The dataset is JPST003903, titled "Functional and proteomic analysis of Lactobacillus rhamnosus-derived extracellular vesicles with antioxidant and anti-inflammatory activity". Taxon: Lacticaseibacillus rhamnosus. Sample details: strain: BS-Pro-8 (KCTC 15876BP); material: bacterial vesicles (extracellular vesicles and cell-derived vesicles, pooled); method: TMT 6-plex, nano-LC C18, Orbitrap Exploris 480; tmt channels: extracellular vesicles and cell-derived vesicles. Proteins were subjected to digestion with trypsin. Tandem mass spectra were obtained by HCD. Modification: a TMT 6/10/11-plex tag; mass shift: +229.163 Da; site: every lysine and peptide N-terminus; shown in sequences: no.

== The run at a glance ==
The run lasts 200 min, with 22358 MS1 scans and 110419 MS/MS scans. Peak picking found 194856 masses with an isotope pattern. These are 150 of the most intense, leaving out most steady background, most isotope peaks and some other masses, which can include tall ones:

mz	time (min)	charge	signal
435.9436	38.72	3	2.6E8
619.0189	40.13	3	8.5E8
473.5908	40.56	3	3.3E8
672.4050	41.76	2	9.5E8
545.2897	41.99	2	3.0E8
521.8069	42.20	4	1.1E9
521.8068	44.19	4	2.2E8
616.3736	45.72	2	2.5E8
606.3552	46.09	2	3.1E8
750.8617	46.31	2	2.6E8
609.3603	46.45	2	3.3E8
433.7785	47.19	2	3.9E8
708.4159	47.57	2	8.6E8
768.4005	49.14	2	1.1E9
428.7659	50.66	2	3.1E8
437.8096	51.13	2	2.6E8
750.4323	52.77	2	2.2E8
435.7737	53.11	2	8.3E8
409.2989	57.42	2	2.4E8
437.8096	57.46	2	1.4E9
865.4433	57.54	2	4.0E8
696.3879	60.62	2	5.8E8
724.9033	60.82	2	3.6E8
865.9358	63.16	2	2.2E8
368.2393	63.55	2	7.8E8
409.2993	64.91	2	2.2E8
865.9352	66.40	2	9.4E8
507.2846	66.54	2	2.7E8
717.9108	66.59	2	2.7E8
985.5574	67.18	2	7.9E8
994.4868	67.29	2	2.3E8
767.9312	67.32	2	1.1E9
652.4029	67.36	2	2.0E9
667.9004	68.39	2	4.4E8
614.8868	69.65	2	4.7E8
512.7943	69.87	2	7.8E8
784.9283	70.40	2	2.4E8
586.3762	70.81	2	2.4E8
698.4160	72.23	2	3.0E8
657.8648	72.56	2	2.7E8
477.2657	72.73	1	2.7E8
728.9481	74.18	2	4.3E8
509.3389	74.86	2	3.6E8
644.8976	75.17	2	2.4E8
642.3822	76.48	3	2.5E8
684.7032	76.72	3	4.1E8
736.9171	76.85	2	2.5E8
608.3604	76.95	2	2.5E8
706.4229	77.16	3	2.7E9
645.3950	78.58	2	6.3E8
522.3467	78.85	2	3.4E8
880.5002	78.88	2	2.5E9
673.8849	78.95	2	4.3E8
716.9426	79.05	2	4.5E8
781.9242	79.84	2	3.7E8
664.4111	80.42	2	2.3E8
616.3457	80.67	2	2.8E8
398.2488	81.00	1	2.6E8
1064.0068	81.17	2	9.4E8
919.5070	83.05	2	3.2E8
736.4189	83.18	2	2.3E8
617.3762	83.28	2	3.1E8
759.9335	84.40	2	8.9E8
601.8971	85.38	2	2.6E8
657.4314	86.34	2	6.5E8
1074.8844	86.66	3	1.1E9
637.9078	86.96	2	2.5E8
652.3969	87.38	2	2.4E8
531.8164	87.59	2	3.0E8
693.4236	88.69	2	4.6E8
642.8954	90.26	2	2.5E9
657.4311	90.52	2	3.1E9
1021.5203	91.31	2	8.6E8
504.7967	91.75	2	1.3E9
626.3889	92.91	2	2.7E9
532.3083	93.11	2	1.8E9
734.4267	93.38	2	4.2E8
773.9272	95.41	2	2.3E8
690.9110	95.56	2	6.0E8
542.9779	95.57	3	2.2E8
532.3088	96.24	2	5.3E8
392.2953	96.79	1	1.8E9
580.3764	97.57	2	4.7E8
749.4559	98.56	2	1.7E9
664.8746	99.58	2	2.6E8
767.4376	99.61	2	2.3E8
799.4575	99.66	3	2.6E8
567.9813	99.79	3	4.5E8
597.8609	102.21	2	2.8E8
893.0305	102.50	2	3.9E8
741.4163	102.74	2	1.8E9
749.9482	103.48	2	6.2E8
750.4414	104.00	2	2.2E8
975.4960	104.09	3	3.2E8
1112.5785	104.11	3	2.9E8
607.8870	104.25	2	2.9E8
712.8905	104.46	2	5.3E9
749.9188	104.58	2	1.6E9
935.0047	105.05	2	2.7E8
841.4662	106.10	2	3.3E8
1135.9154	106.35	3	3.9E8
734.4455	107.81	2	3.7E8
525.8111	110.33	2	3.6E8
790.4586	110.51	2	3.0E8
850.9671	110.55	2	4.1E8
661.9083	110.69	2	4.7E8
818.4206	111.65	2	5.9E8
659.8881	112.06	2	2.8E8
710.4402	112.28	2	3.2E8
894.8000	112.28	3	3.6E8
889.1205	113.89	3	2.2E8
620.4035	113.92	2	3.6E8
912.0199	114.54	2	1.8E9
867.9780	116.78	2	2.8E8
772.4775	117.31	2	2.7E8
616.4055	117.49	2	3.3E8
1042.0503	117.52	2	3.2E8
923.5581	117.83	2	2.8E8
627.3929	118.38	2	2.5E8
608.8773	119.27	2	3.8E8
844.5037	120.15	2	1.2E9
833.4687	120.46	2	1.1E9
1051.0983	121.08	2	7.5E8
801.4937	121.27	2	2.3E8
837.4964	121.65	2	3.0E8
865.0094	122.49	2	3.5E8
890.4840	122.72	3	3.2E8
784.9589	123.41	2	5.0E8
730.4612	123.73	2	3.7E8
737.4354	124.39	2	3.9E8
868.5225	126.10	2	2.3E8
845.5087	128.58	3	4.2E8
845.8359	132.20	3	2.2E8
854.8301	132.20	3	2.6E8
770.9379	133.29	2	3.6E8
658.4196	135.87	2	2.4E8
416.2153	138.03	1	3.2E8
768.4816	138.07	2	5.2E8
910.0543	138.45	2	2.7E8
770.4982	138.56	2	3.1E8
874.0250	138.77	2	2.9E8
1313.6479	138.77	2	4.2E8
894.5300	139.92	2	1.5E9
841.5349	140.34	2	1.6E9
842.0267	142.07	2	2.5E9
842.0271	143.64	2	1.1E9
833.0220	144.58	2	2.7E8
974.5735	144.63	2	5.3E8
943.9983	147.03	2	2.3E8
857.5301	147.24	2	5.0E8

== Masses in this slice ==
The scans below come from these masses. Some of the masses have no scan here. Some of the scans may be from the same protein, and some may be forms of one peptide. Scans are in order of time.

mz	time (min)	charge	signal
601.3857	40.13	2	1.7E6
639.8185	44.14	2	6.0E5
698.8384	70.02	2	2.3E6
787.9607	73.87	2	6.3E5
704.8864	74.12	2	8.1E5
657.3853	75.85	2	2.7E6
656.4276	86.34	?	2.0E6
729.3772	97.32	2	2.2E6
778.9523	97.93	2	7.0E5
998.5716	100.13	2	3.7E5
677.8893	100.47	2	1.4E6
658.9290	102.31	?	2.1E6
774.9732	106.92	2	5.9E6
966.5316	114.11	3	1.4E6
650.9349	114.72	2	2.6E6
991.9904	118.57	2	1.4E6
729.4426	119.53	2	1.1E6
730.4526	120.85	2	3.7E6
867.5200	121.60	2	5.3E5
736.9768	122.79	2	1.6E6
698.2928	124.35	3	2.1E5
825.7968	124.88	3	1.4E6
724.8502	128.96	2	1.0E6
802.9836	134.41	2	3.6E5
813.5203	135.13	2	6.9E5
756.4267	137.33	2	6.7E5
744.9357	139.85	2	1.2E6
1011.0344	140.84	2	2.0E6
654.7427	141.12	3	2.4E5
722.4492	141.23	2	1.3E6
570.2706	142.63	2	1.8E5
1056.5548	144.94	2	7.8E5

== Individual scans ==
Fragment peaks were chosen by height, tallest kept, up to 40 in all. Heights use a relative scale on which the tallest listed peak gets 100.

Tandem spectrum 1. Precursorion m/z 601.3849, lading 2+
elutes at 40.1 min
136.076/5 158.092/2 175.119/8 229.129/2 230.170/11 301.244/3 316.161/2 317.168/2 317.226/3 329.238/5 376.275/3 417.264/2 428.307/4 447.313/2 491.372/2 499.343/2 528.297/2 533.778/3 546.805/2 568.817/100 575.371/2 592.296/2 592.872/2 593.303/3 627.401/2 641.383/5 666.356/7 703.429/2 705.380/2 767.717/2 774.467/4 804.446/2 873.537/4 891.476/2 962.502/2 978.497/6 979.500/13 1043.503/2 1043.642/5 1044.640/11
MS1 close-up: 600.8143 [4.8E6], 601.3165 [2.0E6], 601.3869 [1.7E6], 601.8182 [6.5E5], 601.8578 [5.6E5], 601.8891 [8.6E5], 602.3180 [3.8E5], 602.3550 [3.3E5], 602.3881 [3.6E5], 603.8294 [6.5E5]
Candidate sequences:
1. VVAQQAK, 90%
From: Insulinase family protein (CYJ91_04780, A0A179WTZ6)
Peak labels: 230.170 cleaved tag, 301.244 a1+, 329.238 b1+, 376.275 y1+, 428.307 b2+, 447.313 y2+, 499.343 b3+, 575.371 y3+, 592.872 p-NH3++, 627.401 b4+, 703.429 y4+, 774.467 y5+, 873.537 y6+

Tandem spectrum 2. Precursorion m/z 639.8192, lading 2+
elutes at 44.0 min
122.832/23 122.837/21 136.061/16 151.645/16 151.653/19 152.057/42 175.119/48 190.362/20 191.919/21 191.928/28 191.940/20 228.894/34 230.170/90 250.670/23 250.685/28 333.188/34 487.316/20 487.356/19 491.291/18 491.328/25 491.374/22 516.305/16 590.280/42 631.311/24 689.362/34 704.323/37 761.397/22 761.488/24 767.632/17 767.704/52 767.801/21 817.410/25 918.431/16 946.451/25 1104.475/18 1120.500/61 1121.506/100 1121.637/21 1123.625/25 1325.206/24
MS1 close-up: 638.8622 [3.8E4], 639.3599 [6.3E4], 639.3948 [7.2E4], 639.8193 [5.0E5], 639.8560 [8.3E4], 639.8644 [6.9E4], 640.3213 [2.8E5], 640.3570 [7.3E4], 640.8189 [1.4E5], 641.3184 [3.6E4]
Candidate sequences:
1. MNDNIESAR, 99%
From: Phosphate ABC transporter ATP-binding protein (BWR10_04265, A0AAX0K4L2)
Peak labels: 175.119 y1+, 230.170 cleaved tag, 333.188 y3+, 590.280 b3+, 631.311 p-NH3++, 689.362 y6+, 704.323 b4+, 817.410 b5+, 918.431 y8+, 946.451 b6+

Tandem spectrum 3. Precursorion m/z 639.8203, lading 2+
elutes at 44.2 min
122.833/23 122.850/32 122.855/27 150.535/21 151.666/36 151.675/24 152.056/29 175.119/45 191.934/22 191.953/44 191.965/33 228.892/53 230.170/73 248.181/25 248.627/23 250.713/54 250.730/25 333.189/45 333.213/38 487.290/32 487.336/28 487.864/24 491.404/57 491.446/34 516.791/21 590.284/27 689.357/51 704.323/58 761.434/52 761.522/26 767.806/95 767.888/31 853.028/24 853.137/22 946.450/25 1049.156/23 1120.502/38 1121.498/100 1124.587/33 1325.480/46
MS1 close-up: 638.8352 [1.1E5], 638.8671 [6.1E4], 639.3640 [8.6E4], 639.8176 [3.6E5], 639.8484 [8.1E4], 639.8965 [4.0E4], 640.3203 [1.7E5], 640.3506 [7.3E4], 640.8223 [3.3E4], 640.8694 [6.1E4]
Same precursor as scan 2 and at about the same time. Recurring here: scan 2's b3+, b4+, b6+, y1+, y3+ and y6+.
Candidate sequences:
1. MNDNIESAR, 90%
From: Phosphate ABC transporter ATP-binding protein (BWR10_04265, A0AAX0K4L2)
Peak labels: 175.119 y1+, 230.170 cleaved tag, 333.189 y3+, 333.213 a1+, 590.284 b3+, 689.357 y6+, 704.323 b4+, 946.450 b6+

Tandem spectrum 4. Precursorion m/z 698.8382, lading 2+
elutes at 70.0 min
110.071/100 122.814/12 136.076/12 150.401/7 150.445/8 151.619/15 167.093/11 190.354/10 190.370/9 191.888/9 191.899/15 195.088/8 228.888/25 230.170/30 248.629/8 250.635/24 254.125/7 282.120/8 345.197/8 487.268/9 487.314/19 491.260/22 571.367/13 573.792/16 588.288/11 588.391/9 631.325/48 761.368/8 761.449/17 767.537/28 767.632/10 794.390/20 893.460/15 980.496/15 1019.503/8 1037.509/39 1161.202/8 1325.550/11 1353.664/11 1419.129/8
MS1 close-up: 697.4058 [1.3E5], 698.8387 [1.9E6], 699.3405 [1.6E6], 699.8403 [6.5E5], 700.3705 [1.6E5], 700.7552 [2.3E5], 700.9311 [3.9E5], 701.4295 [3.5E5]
Candidate sequences:
1. ATNDYVSGHFG, 70%
From: Phosphate ABC transporter ATP-binding protein (BWR10_04265, A0AAX0K4L2), if the peptide is right
Peak labels: 110.071 immonium H, 136.076 immonium Y, 230.170 cleaved tag, 282.120 internal-SGH, 631.325 b4+, 794.390 b5+, 893.460 b6+, 980.496 b7+, 1019.503 b8-H2O+, 1037.509 b8+

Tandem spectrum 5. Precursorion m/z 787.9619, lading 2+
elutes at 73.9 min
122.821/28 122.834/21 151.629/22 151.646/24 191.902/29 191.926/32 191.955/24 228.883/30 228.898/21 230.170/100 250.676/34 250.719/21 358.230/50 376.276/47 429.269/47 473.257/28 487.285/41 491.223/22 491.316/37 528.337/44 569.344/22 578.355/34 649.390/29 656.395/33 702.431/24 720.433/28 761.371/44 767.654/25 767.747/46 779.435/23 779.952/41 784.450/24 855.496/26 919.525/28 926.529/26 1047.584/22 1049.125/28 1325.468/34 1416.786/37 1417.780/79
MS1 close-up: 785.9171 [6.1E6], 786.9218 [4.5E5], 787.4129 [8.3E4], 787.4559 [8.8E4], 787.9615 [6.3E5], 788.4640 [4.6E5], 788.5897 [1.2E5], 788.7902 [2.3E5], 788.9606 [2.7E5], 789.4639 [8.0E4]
Candidate sequences:
1. QAVQQAAAAMK, 99%
From: Insulinase family protein (CYJ91_04780, A0A179WTZ6)
Peak labels: 230.170 cleaved tag, 358.230 b1+, 376.276 y1+, 429.269 b2+, 528.337 b3+, 578.355 y3+, 649.390 y4+, 656.395 b4+, 720.433 y5+, 784.450 b5+, 855.496 b6+, 919.525 y7+, 926.529 b7+, 1047.584 y8+

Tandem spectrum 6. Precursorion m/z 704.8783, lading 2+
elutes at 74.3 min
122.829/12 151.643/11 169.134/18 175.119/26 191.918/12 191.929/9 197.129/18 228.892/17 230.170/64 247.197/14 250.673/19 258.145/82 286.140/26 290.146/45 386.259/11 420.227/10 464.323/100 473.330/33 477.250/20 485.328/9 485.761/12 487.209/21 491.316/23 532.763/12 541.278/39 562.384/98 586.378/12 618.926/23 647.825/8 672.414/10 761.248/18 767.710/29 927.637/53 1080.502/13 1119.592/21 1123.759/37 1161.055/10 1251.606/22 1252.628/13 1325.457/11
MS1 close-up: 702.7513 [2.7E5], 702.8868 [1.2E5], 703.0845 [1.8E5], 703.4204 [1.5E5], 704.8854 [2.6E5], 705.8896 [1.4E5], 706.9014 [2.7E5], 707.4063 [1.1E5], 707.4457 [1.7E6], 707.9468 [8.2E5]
Candidate sequences:
1. VGVTMSTVDDR, 70%
From: Insulinase family protein (CYJ91_04780, A0A179WTZ6), if the peptide is right
Peak labels: 175.119 y1+, 230.170 cleaved tag, 290.146 y2+, 386.259 b2+, 485.328 b3+, 487.209 y4-NH3+, 586.378 b4+, 1080.502 y10+, 1119.592 b9+

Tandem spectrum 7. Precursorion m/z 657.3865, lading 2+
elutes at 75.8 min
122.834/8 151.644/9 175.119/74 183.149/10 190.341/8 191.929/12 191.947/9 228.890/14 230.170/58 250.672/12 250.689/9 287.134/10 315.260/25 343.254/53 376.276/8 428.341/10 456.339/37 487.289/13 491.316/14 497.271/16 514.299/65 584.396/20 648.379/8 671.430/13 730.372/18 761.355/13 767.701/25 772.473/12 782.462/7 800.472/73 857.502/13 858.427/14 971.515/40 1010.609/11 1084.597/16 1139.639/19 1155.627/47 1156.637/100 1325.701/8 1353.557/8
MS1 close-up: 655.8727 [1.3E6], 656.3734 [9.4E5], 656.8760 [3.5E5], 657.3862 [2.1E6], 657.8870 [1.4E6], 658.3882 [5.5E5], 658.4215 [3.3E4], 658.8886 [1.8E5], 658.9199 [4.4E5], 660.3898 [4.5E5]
Candidate sequences:
1. LIQSEPIER, 99%
From: Arginine repressor (argR, A0A171J8F5)
Peak labels: 175.119 y1+, 230.170 cleaved tag, 287.134 y2-NH3+, 315.260 a1+, 343.254 b1+, 428.341 a2+, 456.339 b2+, 497.271 y4-NH3+, 514.299 y4+, 584.396 b3+, 648.379 p-H2O++, 671.430 b4+, 730.372 y6+, 772.473 a5+, 782.462 b5-H2O+, 800.472 b5+, 858.427 y7+, 971.515 y8+, 1010.609 b7+

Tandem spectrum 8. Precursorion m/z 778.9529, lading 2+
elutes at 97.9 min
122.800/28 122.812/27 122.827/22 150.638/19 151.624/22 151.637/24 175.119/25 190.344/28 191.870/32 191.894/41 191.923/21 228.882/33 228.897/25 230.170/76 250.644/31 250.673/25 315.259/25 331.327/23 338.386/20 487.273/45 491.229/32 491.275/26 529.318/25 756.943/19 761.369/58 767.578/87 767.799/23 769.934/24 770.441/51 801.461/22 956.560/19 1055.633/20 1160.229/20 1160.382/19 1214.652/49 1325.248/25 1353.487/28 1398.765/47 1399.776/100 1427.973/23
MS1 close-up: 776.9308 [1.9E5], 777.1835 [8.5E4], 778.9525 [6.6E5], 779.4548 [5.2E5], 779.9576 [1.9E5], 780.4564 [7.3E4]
Candidate sequences:
1. IGENLTVVAQAGR, 99%
From: Veg family protein (BWR10_12535, A0A0D6U4U6)
Peak labels: 175.119 y1+, 230.170 cleaved tag, 315.259 a1+, 529.318 b3+, 770.441 p-NH3++, 801.461 y8+, 956.560 b7+, 1055.633 b8+, 1214.652 y12+

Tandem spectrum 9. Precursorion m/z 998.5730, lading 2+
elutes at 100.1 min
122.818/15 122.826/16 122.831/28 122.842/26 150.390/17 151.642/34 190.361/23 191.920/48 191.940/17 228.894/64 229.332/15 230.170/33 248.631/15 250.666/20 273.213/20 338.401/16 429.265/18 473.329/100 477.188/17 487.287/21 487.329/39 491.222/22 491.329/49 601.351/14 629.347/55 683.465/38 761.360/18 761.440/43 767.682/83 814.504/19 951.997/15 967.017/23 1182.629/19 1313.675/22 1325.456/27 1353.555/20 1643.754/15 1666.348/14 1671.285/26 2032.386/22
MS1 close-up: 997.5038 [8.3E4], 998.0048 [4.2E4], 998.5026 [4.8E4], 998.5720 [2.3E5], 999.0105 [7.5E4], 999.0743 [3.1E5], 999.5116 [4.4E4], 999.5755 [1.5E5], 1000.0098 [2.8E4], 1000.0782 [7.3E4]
Candidate sequences:
1. AQAEPVNTAAMPLPK, 85%
From: ABC transporter permease (HWN39_03430, A0A7Y7UIM8)
Peak labels: 230.170 cleaved tag, 273.213 a1+, 429.265 b2+, 473.329 y2+, 601.351 a4+, 629.347 b4+, 683.465 y4+, 814.504 y5+, 1182.629 b10+, 1313.675 b11+

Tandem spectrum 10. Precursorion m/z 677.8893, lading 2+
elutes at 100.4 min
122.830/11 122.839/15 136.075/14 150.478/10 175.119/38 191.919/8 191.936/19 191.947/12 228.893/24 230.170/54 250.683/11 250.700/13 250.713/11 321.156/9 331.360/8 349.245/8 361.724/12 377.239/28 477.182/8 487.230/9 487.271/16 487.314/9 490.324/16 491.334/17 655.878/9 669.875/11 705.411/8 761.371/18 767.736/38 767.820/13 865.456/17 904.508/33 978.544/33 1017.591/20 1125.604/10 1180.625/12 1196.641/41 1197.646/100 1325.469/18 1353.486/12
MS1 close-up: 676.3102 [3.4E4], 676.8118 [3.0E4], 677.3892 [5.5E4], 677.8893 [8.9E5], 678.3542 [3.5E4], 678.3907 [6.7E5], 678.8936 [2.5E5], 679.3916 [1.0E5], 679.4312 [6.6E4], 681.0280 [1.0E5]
Candidate sequences:
1. FLTNQALYR, 99%
From: Insulinase family protein (CYJ91_04780, A0A179WTZ6)
Peak labels: 136.075 immonium Y, 175.119 y1+, 230.170 cleaved tag, 321.156 y2-NH3+, 349.245 a1+, 377.239 b1+, 490.324 b2+, 705.411 b4+, 865.456 y7+, 904.508 b6+, 978.544 y8+, 1017.591 b7+

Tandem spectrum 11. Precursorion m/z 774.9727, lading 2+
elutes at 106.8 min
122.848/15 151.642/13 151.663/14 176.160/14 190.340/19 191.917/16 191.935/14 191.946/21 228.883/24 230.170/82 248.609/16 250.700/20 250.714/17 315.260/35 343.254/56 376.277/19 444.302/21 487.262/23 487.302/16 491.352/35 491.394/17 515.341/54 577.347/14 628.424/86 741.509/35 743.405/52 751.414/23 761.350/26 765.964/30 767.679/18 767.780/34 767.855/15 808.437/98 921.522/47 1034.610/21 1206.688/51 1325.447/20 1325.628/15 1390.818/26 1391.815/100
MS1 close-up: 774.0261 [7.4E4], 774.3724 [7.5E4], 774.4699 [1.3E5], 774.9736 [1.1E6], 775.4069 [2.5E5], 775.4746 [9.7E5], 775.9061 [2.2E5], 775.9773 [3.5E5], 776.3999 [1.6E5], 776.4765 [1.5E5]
Candidate sequences:
1. ITALIGSSGSGK, 99%
From: Phosphate ABC transporter ATP-binding protein (BWR10_04265, A0AAX0K4L2)
Peak labels: 230.170 cleaved tag, 315.260 a1+, 343.254 b1+, 376.277 y1+, 444.302 b2+, 515.341 b3+, 577.347 y4+, 628.424 b4+, 741.509 b5+, 751.414 y6+, 765.964 p-H2O++, 808.437 y7+, 921.522 y8+, 1034.610 y9+, 1206.688 y11+

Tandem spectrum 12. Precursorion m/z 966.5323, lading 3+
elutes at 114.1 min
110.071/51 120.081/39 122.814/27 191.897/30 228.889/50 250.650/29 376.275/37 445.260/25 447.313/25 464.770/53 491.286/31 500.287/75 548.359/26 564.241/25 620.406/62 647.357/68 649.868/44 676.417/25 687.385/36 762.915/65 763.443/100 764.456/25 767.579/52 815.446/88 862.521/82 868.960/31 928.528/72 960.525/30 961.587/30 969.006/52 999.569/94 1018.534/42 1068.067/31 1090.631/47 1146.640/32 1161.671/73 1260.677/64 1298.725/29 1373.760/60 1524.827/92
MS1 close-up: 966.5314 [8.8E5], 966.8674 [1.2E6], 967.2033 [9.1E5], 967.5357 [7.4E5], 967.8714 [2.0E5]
Candidate sequences:
1. SQTTPAIAFNLPEHAEVVSQTAK, 99%
From: Insulinase family protein (CYJ91_04780, A0A179WTZ6)
Peak labels: 110.071 immonium H, 120.081 immonium F, 376.275 y1+, 445.260 b2+, 447.313 y2+, 500.287 internal-PAIAF, 548.359 y3+, 564.241 internal-PEHAE, 647.357 b4+, 649.868 y10++, 676.417 y4+, 762.915 y12++, 763.443 y5+, 815.446 b6+, 862.521 y6+, 868.960 b14++, 928.528 b7+, 960.525 p-H2O+++, 961.587 y7+, 969.006 b16++, 999.569 b8+, 1018.534 b17++, 1068.067 b18++, 1090.631 y8+, 1146.640 b9+, 1161.671 y9+, 1260.677 b10+, 1298.725 y10+, 1373.760 b11+, 1524.827 y12+

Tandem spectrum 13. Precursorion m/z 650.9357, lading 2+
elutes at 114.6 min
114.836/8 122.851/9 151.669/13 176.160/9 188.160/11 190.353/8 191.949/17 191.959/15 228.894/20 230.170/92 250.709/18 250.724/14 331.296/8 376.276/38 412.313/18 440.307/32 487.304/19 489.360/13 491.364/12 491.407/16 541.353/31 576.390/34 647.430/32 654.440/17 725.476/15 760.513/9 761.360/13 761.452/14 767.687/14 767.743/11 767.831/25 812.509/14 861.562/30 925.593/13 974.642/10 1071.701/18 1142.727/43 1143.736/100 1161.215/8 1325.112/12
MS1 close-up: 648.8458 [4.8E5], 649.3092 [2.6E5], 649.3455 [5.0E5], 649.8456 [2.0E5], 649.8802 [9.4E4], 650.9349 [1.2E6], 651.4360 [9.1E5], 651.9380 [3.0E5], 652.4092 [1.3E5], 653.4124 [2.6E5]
Candidate sequences:
1. PITLASIK, 99%
From: Veg family protein (BWR10_12535, A0A0D6U4U6)
Peak labels: 230.170 cleaved tag, 376.276 y1+, 412.313 a2+, 440.307 b2+, 489.360 y2+, 541.353 b3+, 576.390 y3+, 647.430 y4+, 654.440 b4+, 725.476 b5+, 760.513 y5+, 812.509 b6+, 861.562 y6+, 925.593 b7+, 974.642 y7+

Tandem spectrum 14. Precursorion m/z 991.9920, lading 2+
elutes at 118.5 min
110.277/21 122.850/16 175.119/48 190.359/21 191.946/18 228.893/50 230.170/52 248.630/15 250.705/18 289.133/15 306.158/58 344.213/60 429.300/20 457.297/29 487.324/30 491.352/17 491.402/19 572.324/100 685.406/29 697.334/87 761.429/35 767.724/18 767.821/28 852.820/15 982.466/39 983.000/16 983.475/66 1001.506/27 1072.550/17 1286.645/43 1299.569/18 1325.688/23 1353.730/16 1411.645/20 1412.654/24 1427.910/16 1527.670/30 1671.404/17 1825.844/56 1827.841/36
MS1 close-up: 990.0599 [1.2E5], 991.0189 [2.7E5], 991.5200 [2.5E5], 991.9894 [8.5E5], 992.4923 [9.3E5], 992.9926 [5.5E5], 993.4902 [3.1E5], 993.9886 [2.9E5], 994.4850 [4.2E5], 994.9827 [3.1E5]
Candidate sequences:
1. NIDINSDAVDVYEMR, 99%
From: Phosphate ABC transporter ATP-binding protein (BWR10_04265, A0AAX0K4L2)
Peak labels: 175.119 y1+, 230.170 cleaved tag, 289.133 y2-NH3+, 306.158 y2+, 344.213 b1+, 429.300 a2+, 457.297 b2+, 572.324 b3+, 685.406 b4+, 697.334 y5+, 982.466 y8+, 983.475 p-NH3++, 1001.506 b7+, 1072.550 b8+, 1286.645 b10+, 1411.645 y12+, 1412.654 y12+ M+1

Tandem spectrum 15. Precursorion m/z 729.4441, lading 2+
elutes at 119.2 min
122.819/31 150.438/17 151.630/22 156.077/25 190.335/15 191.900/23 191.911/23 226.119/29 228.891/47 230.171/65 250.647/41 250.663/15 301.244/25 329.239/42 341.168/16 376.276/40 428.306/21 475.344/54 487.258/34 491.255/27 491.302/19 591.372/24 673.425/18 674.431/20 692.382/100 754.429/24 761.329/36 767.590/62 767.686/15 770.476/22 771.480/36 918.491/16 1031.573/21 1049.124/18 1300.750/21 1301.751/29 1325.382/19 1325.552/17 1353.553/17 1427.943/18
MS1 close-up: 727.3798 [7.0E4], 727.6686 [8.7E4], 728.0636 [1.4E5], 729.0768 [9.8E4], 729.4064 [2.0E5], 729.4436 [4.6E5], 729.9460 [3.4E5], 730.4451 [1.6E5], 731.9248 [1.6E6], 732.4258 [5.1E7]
Candidate sequences:
1. VVYLGSFSK, 70%
From: PLP-dependent aminotransferase family protein (CYJ91_11010, A0AAP8LVJ3), if the peptide is right
Peak labels: 230.171 cleaved tag, 301.244 a1+, 329.239 b1+, 376.276 y1+, 428.306 b2+, 591.372 b3+, 754.429 y5+

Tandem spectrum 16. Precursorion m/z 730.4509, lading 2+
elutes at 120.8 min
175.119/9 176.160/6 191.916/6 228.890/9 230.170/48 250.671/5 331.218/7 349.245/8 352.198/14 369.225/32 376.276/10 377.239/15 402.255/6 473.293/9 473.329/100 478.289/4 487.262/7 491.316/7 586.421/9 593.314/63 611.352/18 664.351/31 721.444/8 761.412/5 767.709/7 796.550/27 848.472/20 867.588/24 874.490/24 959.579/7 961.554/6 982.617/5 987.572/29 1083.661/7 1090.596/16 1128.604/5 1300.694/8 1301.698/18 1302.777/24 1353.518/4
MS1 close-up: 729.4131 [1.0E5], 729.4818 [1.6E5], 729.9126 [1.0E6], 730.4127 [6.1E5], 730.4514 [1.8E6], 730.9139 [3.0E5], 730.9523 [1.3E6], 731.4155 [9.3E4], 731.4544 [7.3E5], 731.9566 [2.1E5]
Candidate sequences:
1. FTDAPLLPK, 99%
From: Insulinase family protein (CYJ91_04780, A0A179WTZ6)
Peak labels: 230.170 cleaved tag, 349.245 a1+, 376.276 y1+, 377.239 b1+, 473.329 y2+, 478.289 b2+, 593.314 b3+, 664.351 b4+, 721.444 p-H2O++, 796.550 y5+, 867.588 y6+, 874.490 b6+, 959.579 a7+, 982.617 y7+, 987.572 b7+, 1083.661 y8+
Probable second peptide in the scan: TAALFDIEPPR, charge 2, m/z 729.91; its peaks: 175.119 y1+, 369.225 y3+, 402.255 b2+, 473.293 b3+, 611.352 y5+, 848.472 b6+, 961.554 b7+, 1090.596 b8+, 1128.604 y10+

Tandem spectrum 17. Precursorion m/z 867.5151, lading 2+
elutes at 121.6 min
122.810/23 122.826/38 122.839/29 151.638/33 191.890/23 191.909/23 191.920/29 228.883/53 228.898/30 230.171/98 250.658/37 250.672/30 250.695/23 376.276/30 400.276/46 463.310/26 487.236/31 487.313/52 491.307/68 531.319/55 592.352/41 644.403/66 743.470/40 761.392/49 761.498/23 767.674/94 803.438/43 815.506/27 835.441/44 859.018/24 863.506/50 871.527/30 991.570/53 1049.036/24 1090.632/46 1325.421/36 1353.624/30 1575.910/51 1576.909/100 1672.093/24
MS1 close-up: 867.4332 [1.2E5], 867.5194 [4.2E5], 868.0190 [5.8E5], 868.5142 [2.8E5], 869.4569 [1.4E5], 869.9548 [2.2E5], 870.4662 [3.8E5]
Candidate sequences:
1. GLMLVQTGIESK, 99%
From: Insulinase family protein (CYJ91_04780, A0A179WTZ6)
Peak labels: 230.171 cleaved tag, 376.276 y1+, 400.276 b2+, 463.310 y2+, 531.319 b3+, 592.352 y3+, 644.403 b4+, 743.470 b5+, 863.506 y6+, 871.527 b6+, 991.570 y7+, 1090.632 y8+

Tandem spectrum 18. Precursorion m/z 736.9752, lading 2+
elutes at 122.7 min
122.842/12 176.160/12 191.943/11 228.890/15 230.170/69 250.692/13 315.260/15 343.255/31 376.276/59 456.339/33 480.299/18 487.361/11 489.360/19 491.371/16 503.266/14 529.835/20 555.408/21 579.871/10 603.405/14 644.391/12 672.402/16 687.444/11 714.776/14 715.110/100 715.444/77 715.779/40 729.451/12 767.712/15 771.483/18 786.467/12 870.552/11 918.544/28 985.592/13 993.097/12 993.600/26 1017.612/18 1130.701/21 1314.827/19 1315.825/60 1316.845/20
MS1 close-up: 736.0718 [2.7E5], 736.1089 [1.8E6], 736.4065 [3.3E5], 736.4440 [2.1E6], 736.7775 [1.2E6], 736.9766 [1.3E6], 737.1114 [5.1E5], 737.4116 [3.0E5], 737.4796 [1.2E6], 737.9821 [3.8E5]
Candidate sequences:
1. LLVSEVNLK, 99%
From: Helix-turn-helix domain-containing protein (E6L36_05365, A0A7X2J765)
Peak labels: 230.170 cleaved tag, 315.260 a1+, 343.255 b1+, 376.276 y1+, 456.339 b2+, 489.360 y2+, 555.408 b3+, 603.405 y3+, 771.483 b5+, 870.552 b6+, 918.544 y6+, 1017.612 y7+, 1130.701 y8+

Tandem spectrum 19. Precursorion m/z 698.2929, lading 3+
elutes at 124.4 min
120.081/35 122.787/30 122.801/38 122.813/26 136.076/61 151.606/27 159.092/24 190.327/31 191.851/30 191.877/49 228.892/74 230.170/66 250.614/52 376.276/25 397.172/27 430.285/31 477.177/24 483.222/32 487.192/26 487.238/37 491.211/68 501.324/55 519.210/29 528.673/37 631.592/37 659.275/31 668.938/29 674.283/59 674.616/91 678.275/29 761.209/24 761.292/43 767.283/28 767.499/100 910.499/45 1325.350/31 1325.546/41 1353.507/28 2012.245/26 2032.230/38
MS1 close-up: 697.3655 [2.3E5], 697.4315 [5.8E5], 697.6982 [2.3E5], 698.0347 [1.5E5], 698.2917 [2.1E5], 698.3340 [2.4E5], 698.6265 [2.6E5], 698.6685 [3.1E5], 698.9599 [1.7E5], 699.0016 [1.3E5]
Candidate sequences: no confident match

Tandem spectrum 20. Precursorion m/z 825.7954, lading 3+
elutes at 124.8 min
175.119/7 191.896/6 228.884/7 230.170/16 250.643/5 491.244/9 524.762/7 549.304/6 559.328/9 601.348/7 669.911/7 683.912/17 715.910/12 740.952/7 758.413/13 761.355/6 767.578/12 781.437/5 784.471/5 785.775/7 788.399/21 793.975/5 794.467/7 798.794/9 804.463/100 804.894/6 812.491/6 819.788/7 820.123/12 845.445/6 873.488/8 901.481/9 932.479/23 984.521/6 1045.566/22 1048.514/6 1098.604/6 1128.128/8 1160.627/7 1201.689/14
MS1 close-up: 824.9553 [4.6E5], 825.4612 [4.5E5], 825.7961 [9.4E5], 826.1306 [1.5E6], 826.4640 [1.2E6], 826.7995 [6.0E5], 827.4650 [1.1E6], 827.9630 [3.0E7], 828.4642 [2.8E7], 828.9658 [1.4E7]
Candidate sequences:
1. LTN[Deamidated]NDLAKVMFDRHSVR, 65%
From: Nitroreductase family protein (CYJ91_09745, A0AAP8LVJ1), if the peptide is right
Peak labels: 175.119 y1+, 230.170 cleaved tag, 559.328 b3+, 788.399 b5+, 819.788 p-H2O+++, 820.123 p-NH3+++, 873.488 a6+, 901.481 b6+

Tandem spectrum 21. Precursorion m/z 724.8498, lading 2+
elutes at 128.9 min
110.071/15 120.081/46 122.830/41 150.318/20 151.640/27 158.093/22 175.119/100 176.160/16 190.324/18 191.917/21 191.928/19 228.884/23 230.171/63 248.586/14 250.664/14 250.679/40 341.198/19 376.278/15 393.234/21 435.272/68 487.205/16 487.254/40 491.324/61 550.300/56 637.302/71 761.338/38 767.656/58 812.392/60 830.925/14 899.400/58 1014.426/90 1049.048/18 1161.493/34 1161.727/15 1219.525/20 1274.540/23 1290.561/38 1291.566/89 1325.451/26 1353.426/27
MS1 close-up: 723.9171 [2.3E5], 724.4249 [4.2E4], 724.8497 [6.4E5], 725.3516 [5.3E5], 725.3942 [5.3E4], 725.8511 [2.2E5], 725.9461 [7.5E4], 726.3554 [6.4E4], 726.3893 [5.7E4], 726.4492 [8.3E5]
Candidate sequences:
1. YEDFDDFLR, 99%
From: Helix-turn-helix domain-containing protein (E6L36_05365, A0A7X2J765)
Peak labels: 120.081 immonium F, 158.093 y1-NH3+, 175.119 y1+, 230.171 cleaved tag, 393.234 b1+, 435.272 y3+, 550.300 y4+, 637.302 b3+, 812.392 y6+, 899.400 b5+, 1014.426 b6+, 1161.493 b7+

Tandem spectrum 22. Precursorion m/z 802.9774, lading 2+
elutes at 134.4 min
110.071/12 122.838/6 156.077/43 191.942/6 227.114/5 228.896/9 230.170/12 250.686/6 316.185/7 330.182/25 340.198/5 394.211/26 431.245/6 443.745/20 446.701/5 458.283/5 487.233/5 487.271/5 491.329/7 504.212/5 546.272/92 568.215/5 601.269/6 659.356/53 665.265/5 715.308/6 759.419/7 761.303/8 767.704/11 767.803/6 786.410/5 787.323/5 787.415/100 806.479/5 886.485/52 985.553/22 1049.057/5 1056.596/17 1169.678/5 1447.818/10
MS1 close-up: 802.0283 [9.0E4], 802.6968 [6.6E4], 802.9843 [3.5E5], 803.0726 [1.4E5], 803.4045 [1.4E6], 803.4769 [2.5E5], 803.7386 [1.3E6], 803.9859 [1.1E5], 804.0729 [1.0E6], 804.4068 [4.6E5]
Candidate sequences:
1. LDEIVETSLK, 60%
From: Phosphate ABC transporter ATP-binding protein (BWR10_04265, A0AAX0K4L2), if the peptide is right
Peak labels: 230.170 cleaved tag, 458.283 b2+, 806.479 y5+

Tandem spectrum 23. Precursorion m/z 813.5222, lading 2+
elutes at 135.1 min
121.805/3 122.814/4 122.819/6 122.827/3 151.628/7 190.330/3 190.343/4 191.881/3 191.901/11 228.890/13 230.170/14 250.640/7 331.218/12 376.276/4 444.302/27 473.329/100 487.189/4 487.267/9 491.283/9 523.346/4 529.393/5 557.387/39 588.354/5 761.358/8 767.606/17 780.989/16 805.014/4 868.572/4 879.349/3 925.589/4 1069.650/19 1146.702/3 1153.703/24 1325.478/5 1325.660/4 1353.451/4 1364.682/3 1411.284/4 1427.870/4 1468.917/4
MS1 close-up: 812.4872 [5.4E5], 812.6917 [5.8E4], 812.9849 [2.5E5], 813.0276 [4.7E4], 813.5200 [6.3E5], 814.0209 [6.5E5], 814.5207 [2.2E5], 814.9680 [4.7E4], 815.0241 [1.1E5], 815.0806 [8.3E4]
Candidate sequences:
1. TIIPTLGLDPK, 90%
From: Nitroreductase family protein (CYJ91_09745, A0AAP8LVJ1)
Peak labels: 230.170 cleaved tag, 331.218 b1+, 376.276 y1+, 444.302 b2+, 473.329 y2+, 529.393 a3+, 557.387 b3+, 588.354 y3+, 868.572 b6+, 925.589 b7+, 1069.650 y8+, 1153.703 b9+

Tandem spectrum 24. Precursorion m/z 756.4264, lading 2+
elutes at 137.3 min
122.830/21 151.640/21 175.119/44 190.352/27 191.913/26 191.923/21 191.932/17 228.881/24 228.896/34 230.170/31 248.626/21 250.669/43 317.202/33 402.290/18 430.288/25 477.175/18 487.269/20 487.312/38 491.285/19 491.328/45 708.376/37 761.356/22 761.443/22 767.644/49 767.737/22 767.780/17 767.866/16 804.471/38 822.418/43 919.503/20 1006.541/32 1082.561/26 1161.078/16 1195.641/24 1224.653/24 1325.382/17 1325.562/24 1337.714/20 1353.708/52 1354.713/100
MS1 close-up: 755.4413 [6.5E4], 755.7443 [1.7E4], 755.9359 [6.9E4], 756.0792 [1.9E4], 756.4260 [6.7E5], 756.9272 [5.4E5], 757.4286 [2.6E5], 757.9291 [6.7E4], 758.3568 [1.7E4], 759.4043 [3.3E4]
Candidate sequences:
1. SIYDNIAFALR, 99%
From: Phosphate ABC transporter ATP-binding protein (BWR10_04265, A0AAX0K4L2)
Peak labels: 175.119 y1+, 230.170 cleaved tag, 317.202 b1+, 402.290 a2+, 430.288 b2+, 708.376 b4+, 804.471 y7+, 822.418 b5+, 919.503 y8+, 1006.541 b7+, 1082.561 y9+, 1195.641 y10+, 1224.653 b9+

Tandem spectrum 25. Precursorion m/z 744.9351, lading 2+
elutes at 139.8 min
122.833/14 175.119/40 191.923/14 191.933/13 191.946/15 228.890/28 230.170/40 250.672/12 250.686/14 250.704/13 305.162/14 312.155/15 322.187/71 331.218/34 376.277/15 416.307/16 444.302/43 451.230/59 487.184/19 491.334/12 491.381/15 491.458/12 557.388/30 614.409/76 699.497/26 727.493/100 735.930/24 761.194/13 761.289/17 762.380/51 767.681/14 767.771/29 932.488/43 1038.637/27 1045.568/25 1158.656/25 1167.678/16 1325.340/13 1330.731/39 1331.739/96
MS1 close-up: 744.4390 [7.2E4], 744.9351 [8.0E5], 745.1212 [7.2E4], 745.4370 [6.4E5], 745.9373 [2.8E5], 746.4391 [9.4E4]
Candidate sequences:
1. TLLGIPVDEFR, 99%
From: Helix-turn-helix domain-containing protein (E6L36_05365, A0A7X2J765)
Peak labels: 175.119 y1+, 230.170 cleaved tag, 305.162 y2-NH3+, 312.155 internal-PVD, 322.187 y2+, 331.218 b1+, 416.307 a2+, 444.302 b2+, 451.230 y3+, 557.388 b3+, 614.409 b4+, 699.497 a5+, 727.493 b5+, 735.930 p-H2O++, 762.380 y6+, 932.488 y8+, 1038.637 b8+, 1045.568 y9+, 1158.656 y10+, 1167.678 b9+

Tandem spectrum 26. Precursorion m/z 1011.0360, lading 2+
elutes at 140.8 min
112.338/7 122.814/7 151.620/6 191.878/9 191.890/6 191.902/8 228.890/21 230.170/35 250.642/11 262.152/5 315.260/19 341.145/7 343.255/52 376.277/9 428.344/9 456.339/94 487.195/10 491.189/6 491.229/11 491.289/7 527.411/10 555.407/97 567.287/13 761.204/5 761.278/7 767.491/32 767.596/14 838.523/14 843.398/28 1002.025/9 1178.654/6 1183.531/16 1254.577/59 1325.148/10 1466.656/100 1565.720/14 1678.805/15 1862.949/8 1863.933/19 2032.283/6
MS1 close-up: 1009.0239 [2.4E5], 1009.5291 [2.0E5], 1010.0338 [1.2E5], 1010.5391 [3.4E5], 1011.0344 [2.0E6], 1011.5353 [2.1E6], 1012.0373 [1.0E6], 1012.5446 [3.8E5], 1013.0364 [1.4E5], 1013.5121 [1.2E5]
Candidate sequences:
1. LLVPDAPQDFESFASR, 99%
From: Insulinase family protein (CYJ91_04780, A0A179WTZ6)
Peak labels: 230.170 cleaved tag, 262.152 y2+, 315.260 a1+, 341.145 internal-PQD, 343.255 b1+, 428.344 a2+, 456.339 b2+, 527.411 a3+, 555.407 b3+, 567.287 y5+, 767.491 b5+, 838.523 b6+, 843.398 y7+, 1002.025 p-H2O++, 1178.654 b9+, 1183.531 y10+, 1254.577 y11+, 1466.656 y13+, 1565.720 y14+, 1678.805 y15+

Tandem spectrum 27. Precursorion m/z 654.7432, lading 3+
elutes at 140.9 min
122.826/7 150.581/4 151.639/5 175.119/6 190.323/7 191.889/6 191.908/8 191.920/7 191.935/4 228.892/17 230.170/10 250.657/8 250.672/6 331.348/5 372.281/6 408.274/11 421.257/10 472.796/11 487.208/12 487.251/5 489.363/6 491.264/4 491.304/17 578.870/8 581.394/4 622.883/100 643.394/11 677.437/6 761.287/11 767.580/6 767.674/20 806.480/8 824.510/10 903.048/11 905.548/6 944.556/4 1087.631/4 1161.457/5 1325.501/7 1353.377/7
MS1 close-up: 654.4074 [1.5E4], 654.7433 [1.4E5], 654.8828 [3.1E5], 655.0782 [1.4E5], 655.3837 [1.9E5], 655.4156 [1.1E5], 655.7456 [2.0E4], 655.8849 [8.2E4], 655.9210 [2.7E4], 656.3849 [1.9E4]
Candidate sequences:
1. KLDEIVETSLK, 99%
From: Phosphate ABC transporter ATP-binding protein (BWR10_04265, A0AAX0K4L2)
Peak labels: 230.170 cleaved tag, 408.274 b3++, 472.796 b4++, 489.363 y2+, 578.870 b6++, 643.394 b7++, 677.437 y4+, 806.480 y5+, 905.548 y6+

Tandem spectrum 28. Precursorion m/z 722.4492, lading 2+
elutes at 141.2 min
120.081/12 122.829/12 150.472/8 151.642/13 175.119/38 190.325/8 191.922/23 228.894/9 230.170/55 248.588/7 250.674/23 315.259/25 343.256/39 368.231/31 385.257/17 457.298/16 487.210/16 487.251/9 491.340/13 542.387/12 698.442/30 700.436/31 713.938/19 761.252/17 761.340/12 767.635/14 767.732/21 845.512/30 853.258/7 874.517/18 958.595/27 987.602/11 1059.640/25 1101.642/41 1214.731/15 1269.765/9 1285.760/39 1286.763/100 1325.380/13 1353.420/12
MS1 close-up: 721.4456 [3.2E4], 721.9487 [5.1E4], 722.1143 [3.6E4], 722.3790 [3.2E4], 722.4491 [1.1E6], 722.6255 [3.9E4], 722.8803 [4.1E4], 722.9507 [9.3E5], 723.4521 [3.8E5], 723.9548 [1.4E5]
Candidate sequences:
1. INIQFLTPLR, 99%
From: Insulinase family protein (CYJ91_04780, A0A179WTZ6)
Peak labels: 120.081 immonium F, 175.119 y1+, 230.170 cleaved tag, 315.259 a1+, 343.256 b1+, 368.231 y3-NH3+, 385.257 y3+, 457.298 b2+, 542.387 a3+, 698.442 b4+, 713.938 p-NH3++, 845.512 b5+, 874.517 y7+, 958.595 b6+, 987.602 y8+, 1059.640 b7+, 1101.642 y9+

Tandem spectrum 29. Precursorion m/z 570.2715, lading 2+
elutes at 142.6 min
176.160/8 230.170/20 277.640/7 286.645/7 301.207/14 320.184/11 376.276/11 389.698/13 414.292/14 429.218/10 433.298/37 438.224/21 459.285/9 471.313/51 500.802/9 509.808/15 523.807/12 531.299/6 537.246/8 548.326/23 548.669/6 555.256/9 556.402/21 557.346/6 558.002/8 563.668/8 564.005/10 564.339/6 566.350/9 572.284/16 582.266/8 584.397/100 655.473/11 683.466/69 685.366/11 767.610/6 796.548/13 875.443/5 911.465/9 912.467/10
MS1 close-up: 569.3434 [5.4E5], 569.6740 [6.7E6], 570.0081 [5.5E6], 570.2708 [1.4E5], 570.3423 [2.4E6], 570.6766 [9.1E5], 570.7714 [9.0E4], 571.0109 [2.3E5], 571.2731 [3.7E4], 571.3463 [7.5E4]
Candidate sequences: not identified

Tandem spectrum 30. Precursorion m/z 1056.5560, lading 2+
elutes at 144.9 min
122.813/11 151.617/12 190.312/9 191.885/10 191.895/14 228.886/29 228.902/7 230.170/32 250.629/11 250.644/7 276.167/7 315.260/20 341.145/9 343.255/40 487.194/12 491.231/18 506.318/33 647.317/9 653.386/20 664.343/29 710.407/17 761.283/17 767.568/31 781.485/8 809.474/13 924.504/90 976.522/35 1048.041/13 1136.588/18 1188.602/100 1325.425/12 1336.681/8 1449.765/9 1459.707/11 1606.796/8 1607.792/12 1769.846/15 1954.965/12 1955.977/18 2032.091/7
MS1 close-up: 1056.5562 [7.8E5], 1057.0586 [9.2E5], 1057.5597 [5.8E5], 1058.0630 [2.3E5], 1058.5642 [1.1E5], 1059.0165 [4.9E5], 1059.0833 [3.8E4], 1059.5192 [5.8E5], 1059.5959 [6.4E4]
Candidate sequences:
1. LYFGVDPDQAIPSFGTR, 99%
From: Insulinase family protein (CYJ91_04780, A0A179WTZ6)
Peak labels: 230.170 cleaved tag, 276.167 y2+, 315.260 a1+, 341.145 internal-PDQ, 343.255 b1+, 506.318 b2+, 647.317 y6-NH3+, 653.386 b3+, 664.343 y6+, 710.407 b4+, 781.485 a5+, 809.474 b5+, 924.504 b6+, 976.522 y9+, 1048.041 p-NH3++, 1136.588 b8+, 1188.602 y11+, 1459.707 y14+, 1606.796 y15+, 1607.792 y15+ M+1, 1769.846 y16+

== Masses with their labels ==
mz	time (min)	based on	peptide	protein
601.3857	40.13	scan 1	VVAQQAK	Insulinase family protein (A0A179WTZ6)
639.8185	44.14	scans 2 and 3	MNDNIESAR	Phosphate ABC transporter ATP-binding protein (A0AAX0K4L2)
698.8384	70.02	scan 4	ATNDYVSGHFG (uncertain)	Phosphate ABC transporter ATP-binding protein (A0AAX0K4L2), if the peptide is right
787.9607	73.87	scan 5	QAVQQAAAAMK	Insulinase family protein (A0A179WTZ6)
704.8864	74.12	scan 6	VGVTMSTVDDR (uncertain)	Insulinase family protein (A0A179WTZ6), if the peptide is right
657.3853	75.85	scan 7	LIQSEPIER	argR
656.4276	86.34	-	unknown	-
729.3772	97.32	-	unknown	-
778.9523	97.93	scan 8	IGENLTVVAQAGR	Veg family protein (A0A0D6U4U6)
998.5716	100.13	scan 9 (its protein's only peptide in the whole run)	AQAEPVNTAAMPLPK	ABC transporter permease (A0A7Y7UIM8) (rests on one peptide)
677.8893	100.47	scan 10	FLTNQALYR	Insulinase family protein (A0A179WTZ6)
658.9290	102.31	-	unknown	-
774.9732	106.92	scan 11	ITALIGSSGSGK	Phosphate ABC transporter ATP-binding protein (A0AAX0K4L2)
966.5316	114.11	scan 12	SQTTPAIAFNLPEHAEVVSQTAK	Insulinase family protein (A0A179WTZ6)
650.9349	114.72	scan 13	PITLASIK	Veg family protein (A0A0D6U4U6)
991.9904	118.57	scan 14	NIDINSDAVDVYEMR	Phosphate ABC transporter ATP-binding protein (A0AAX0K4L2)
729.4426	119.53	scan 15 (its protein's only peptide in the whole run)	VVYLGSFSK (uncertain)	PLP-dependent aminotransferase family protein (A0AAP8LVJ3), if the peptide is right (rests on one peptide)
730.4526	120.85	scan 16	FTDAPLLPK	Insulinase family protein (A0A179WTZ6)
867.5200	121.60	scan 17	GLMLVQTGIESK	Insulinase family protein (A0A179WTZ6)
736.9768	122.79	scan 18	LLVSEVNLK	Helix-turn-helix domain-containing protein (A0A7X2J765)
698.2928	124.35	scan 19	unknown	-
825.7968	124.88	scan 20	LTN[Deamidated]NDLAKVMFDRHSVR (uncertain)	Nitroreductase family protein (A0AAP8LVJ1), if the peptide is right
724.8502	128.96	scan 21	YEDFDDFLR	Helix-turn-helix domain-containing protein (A0A7X2J765)
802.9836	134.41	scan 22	LDEIVETSLK (uncertain)	Phosphate ABC transporter ATP-binding protein (A0AAX0K4L2), if the peptide is right
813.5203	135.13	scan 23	TIIPTLGLDPK	Nitroreductase family protein (A0AAP8LVJ1)
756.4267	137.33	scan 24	SIYDNIAFALR	Phosphate ABC transporter ATP-binding protein (A0AAX0K4L2)
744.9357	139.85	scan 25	TLLGIPVDEFR	Helix-turn-helix domain-containing protein (A0A7X2J765)
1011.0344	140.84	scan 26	LLVPDAPQDFESFASR	Insulinase family protein (A0A179WTZ6)
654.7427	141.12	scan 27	KLDEIVETSLK	Phosphate ABC transporter ATP-binding protein (A0AAX0K4L2)
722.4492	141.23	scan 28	INIQFLTPLR	Insulinase family protein (A0A179WTZ6)
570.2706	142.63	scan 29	unknown	-
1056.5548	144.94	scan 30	LYFGVDPDQAIPSFGTR	Insulinase family protein (A0A179WTZ6)

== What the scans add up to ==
- Scans 1, 5, 10, 12, 16, 17, 26, 28 and 30: 9 peptides of Insulinase family protein (CYJ91_04780, A0A179WTZ6). These scans cover residues 24-33, 96-104, 157-173, 223-252, 309-320, 366-390 and 397-407 of its 420 residues. Scan 6 may belong here too.
- Scans 2, 3, 11, 14, 24 and 27: 5 peptides of Phosphate ABC transporter ATP-binding protein (BWR10_04265, A0AAX0K4L2). These scans cover residues 53-64, 74-82, 91-105, 121-131 and 140-150 of its 272 residues. Scans 4 and 22 may belong here too.
- Scans 8 and 13: 2 peptides of Veg family protein (BWR10_12535, A0A0D6U4U6). These scans cover residues 2-9 and 16-28 of its 83 residues.
- Scans 18, 21 and 25: 3 peptides of Helix-turn-helix domain-containing protein (E6L36_05365, A0A7X2J765). These scans cover residues 45-53, 90-100 and 121-129 of its 525 residues.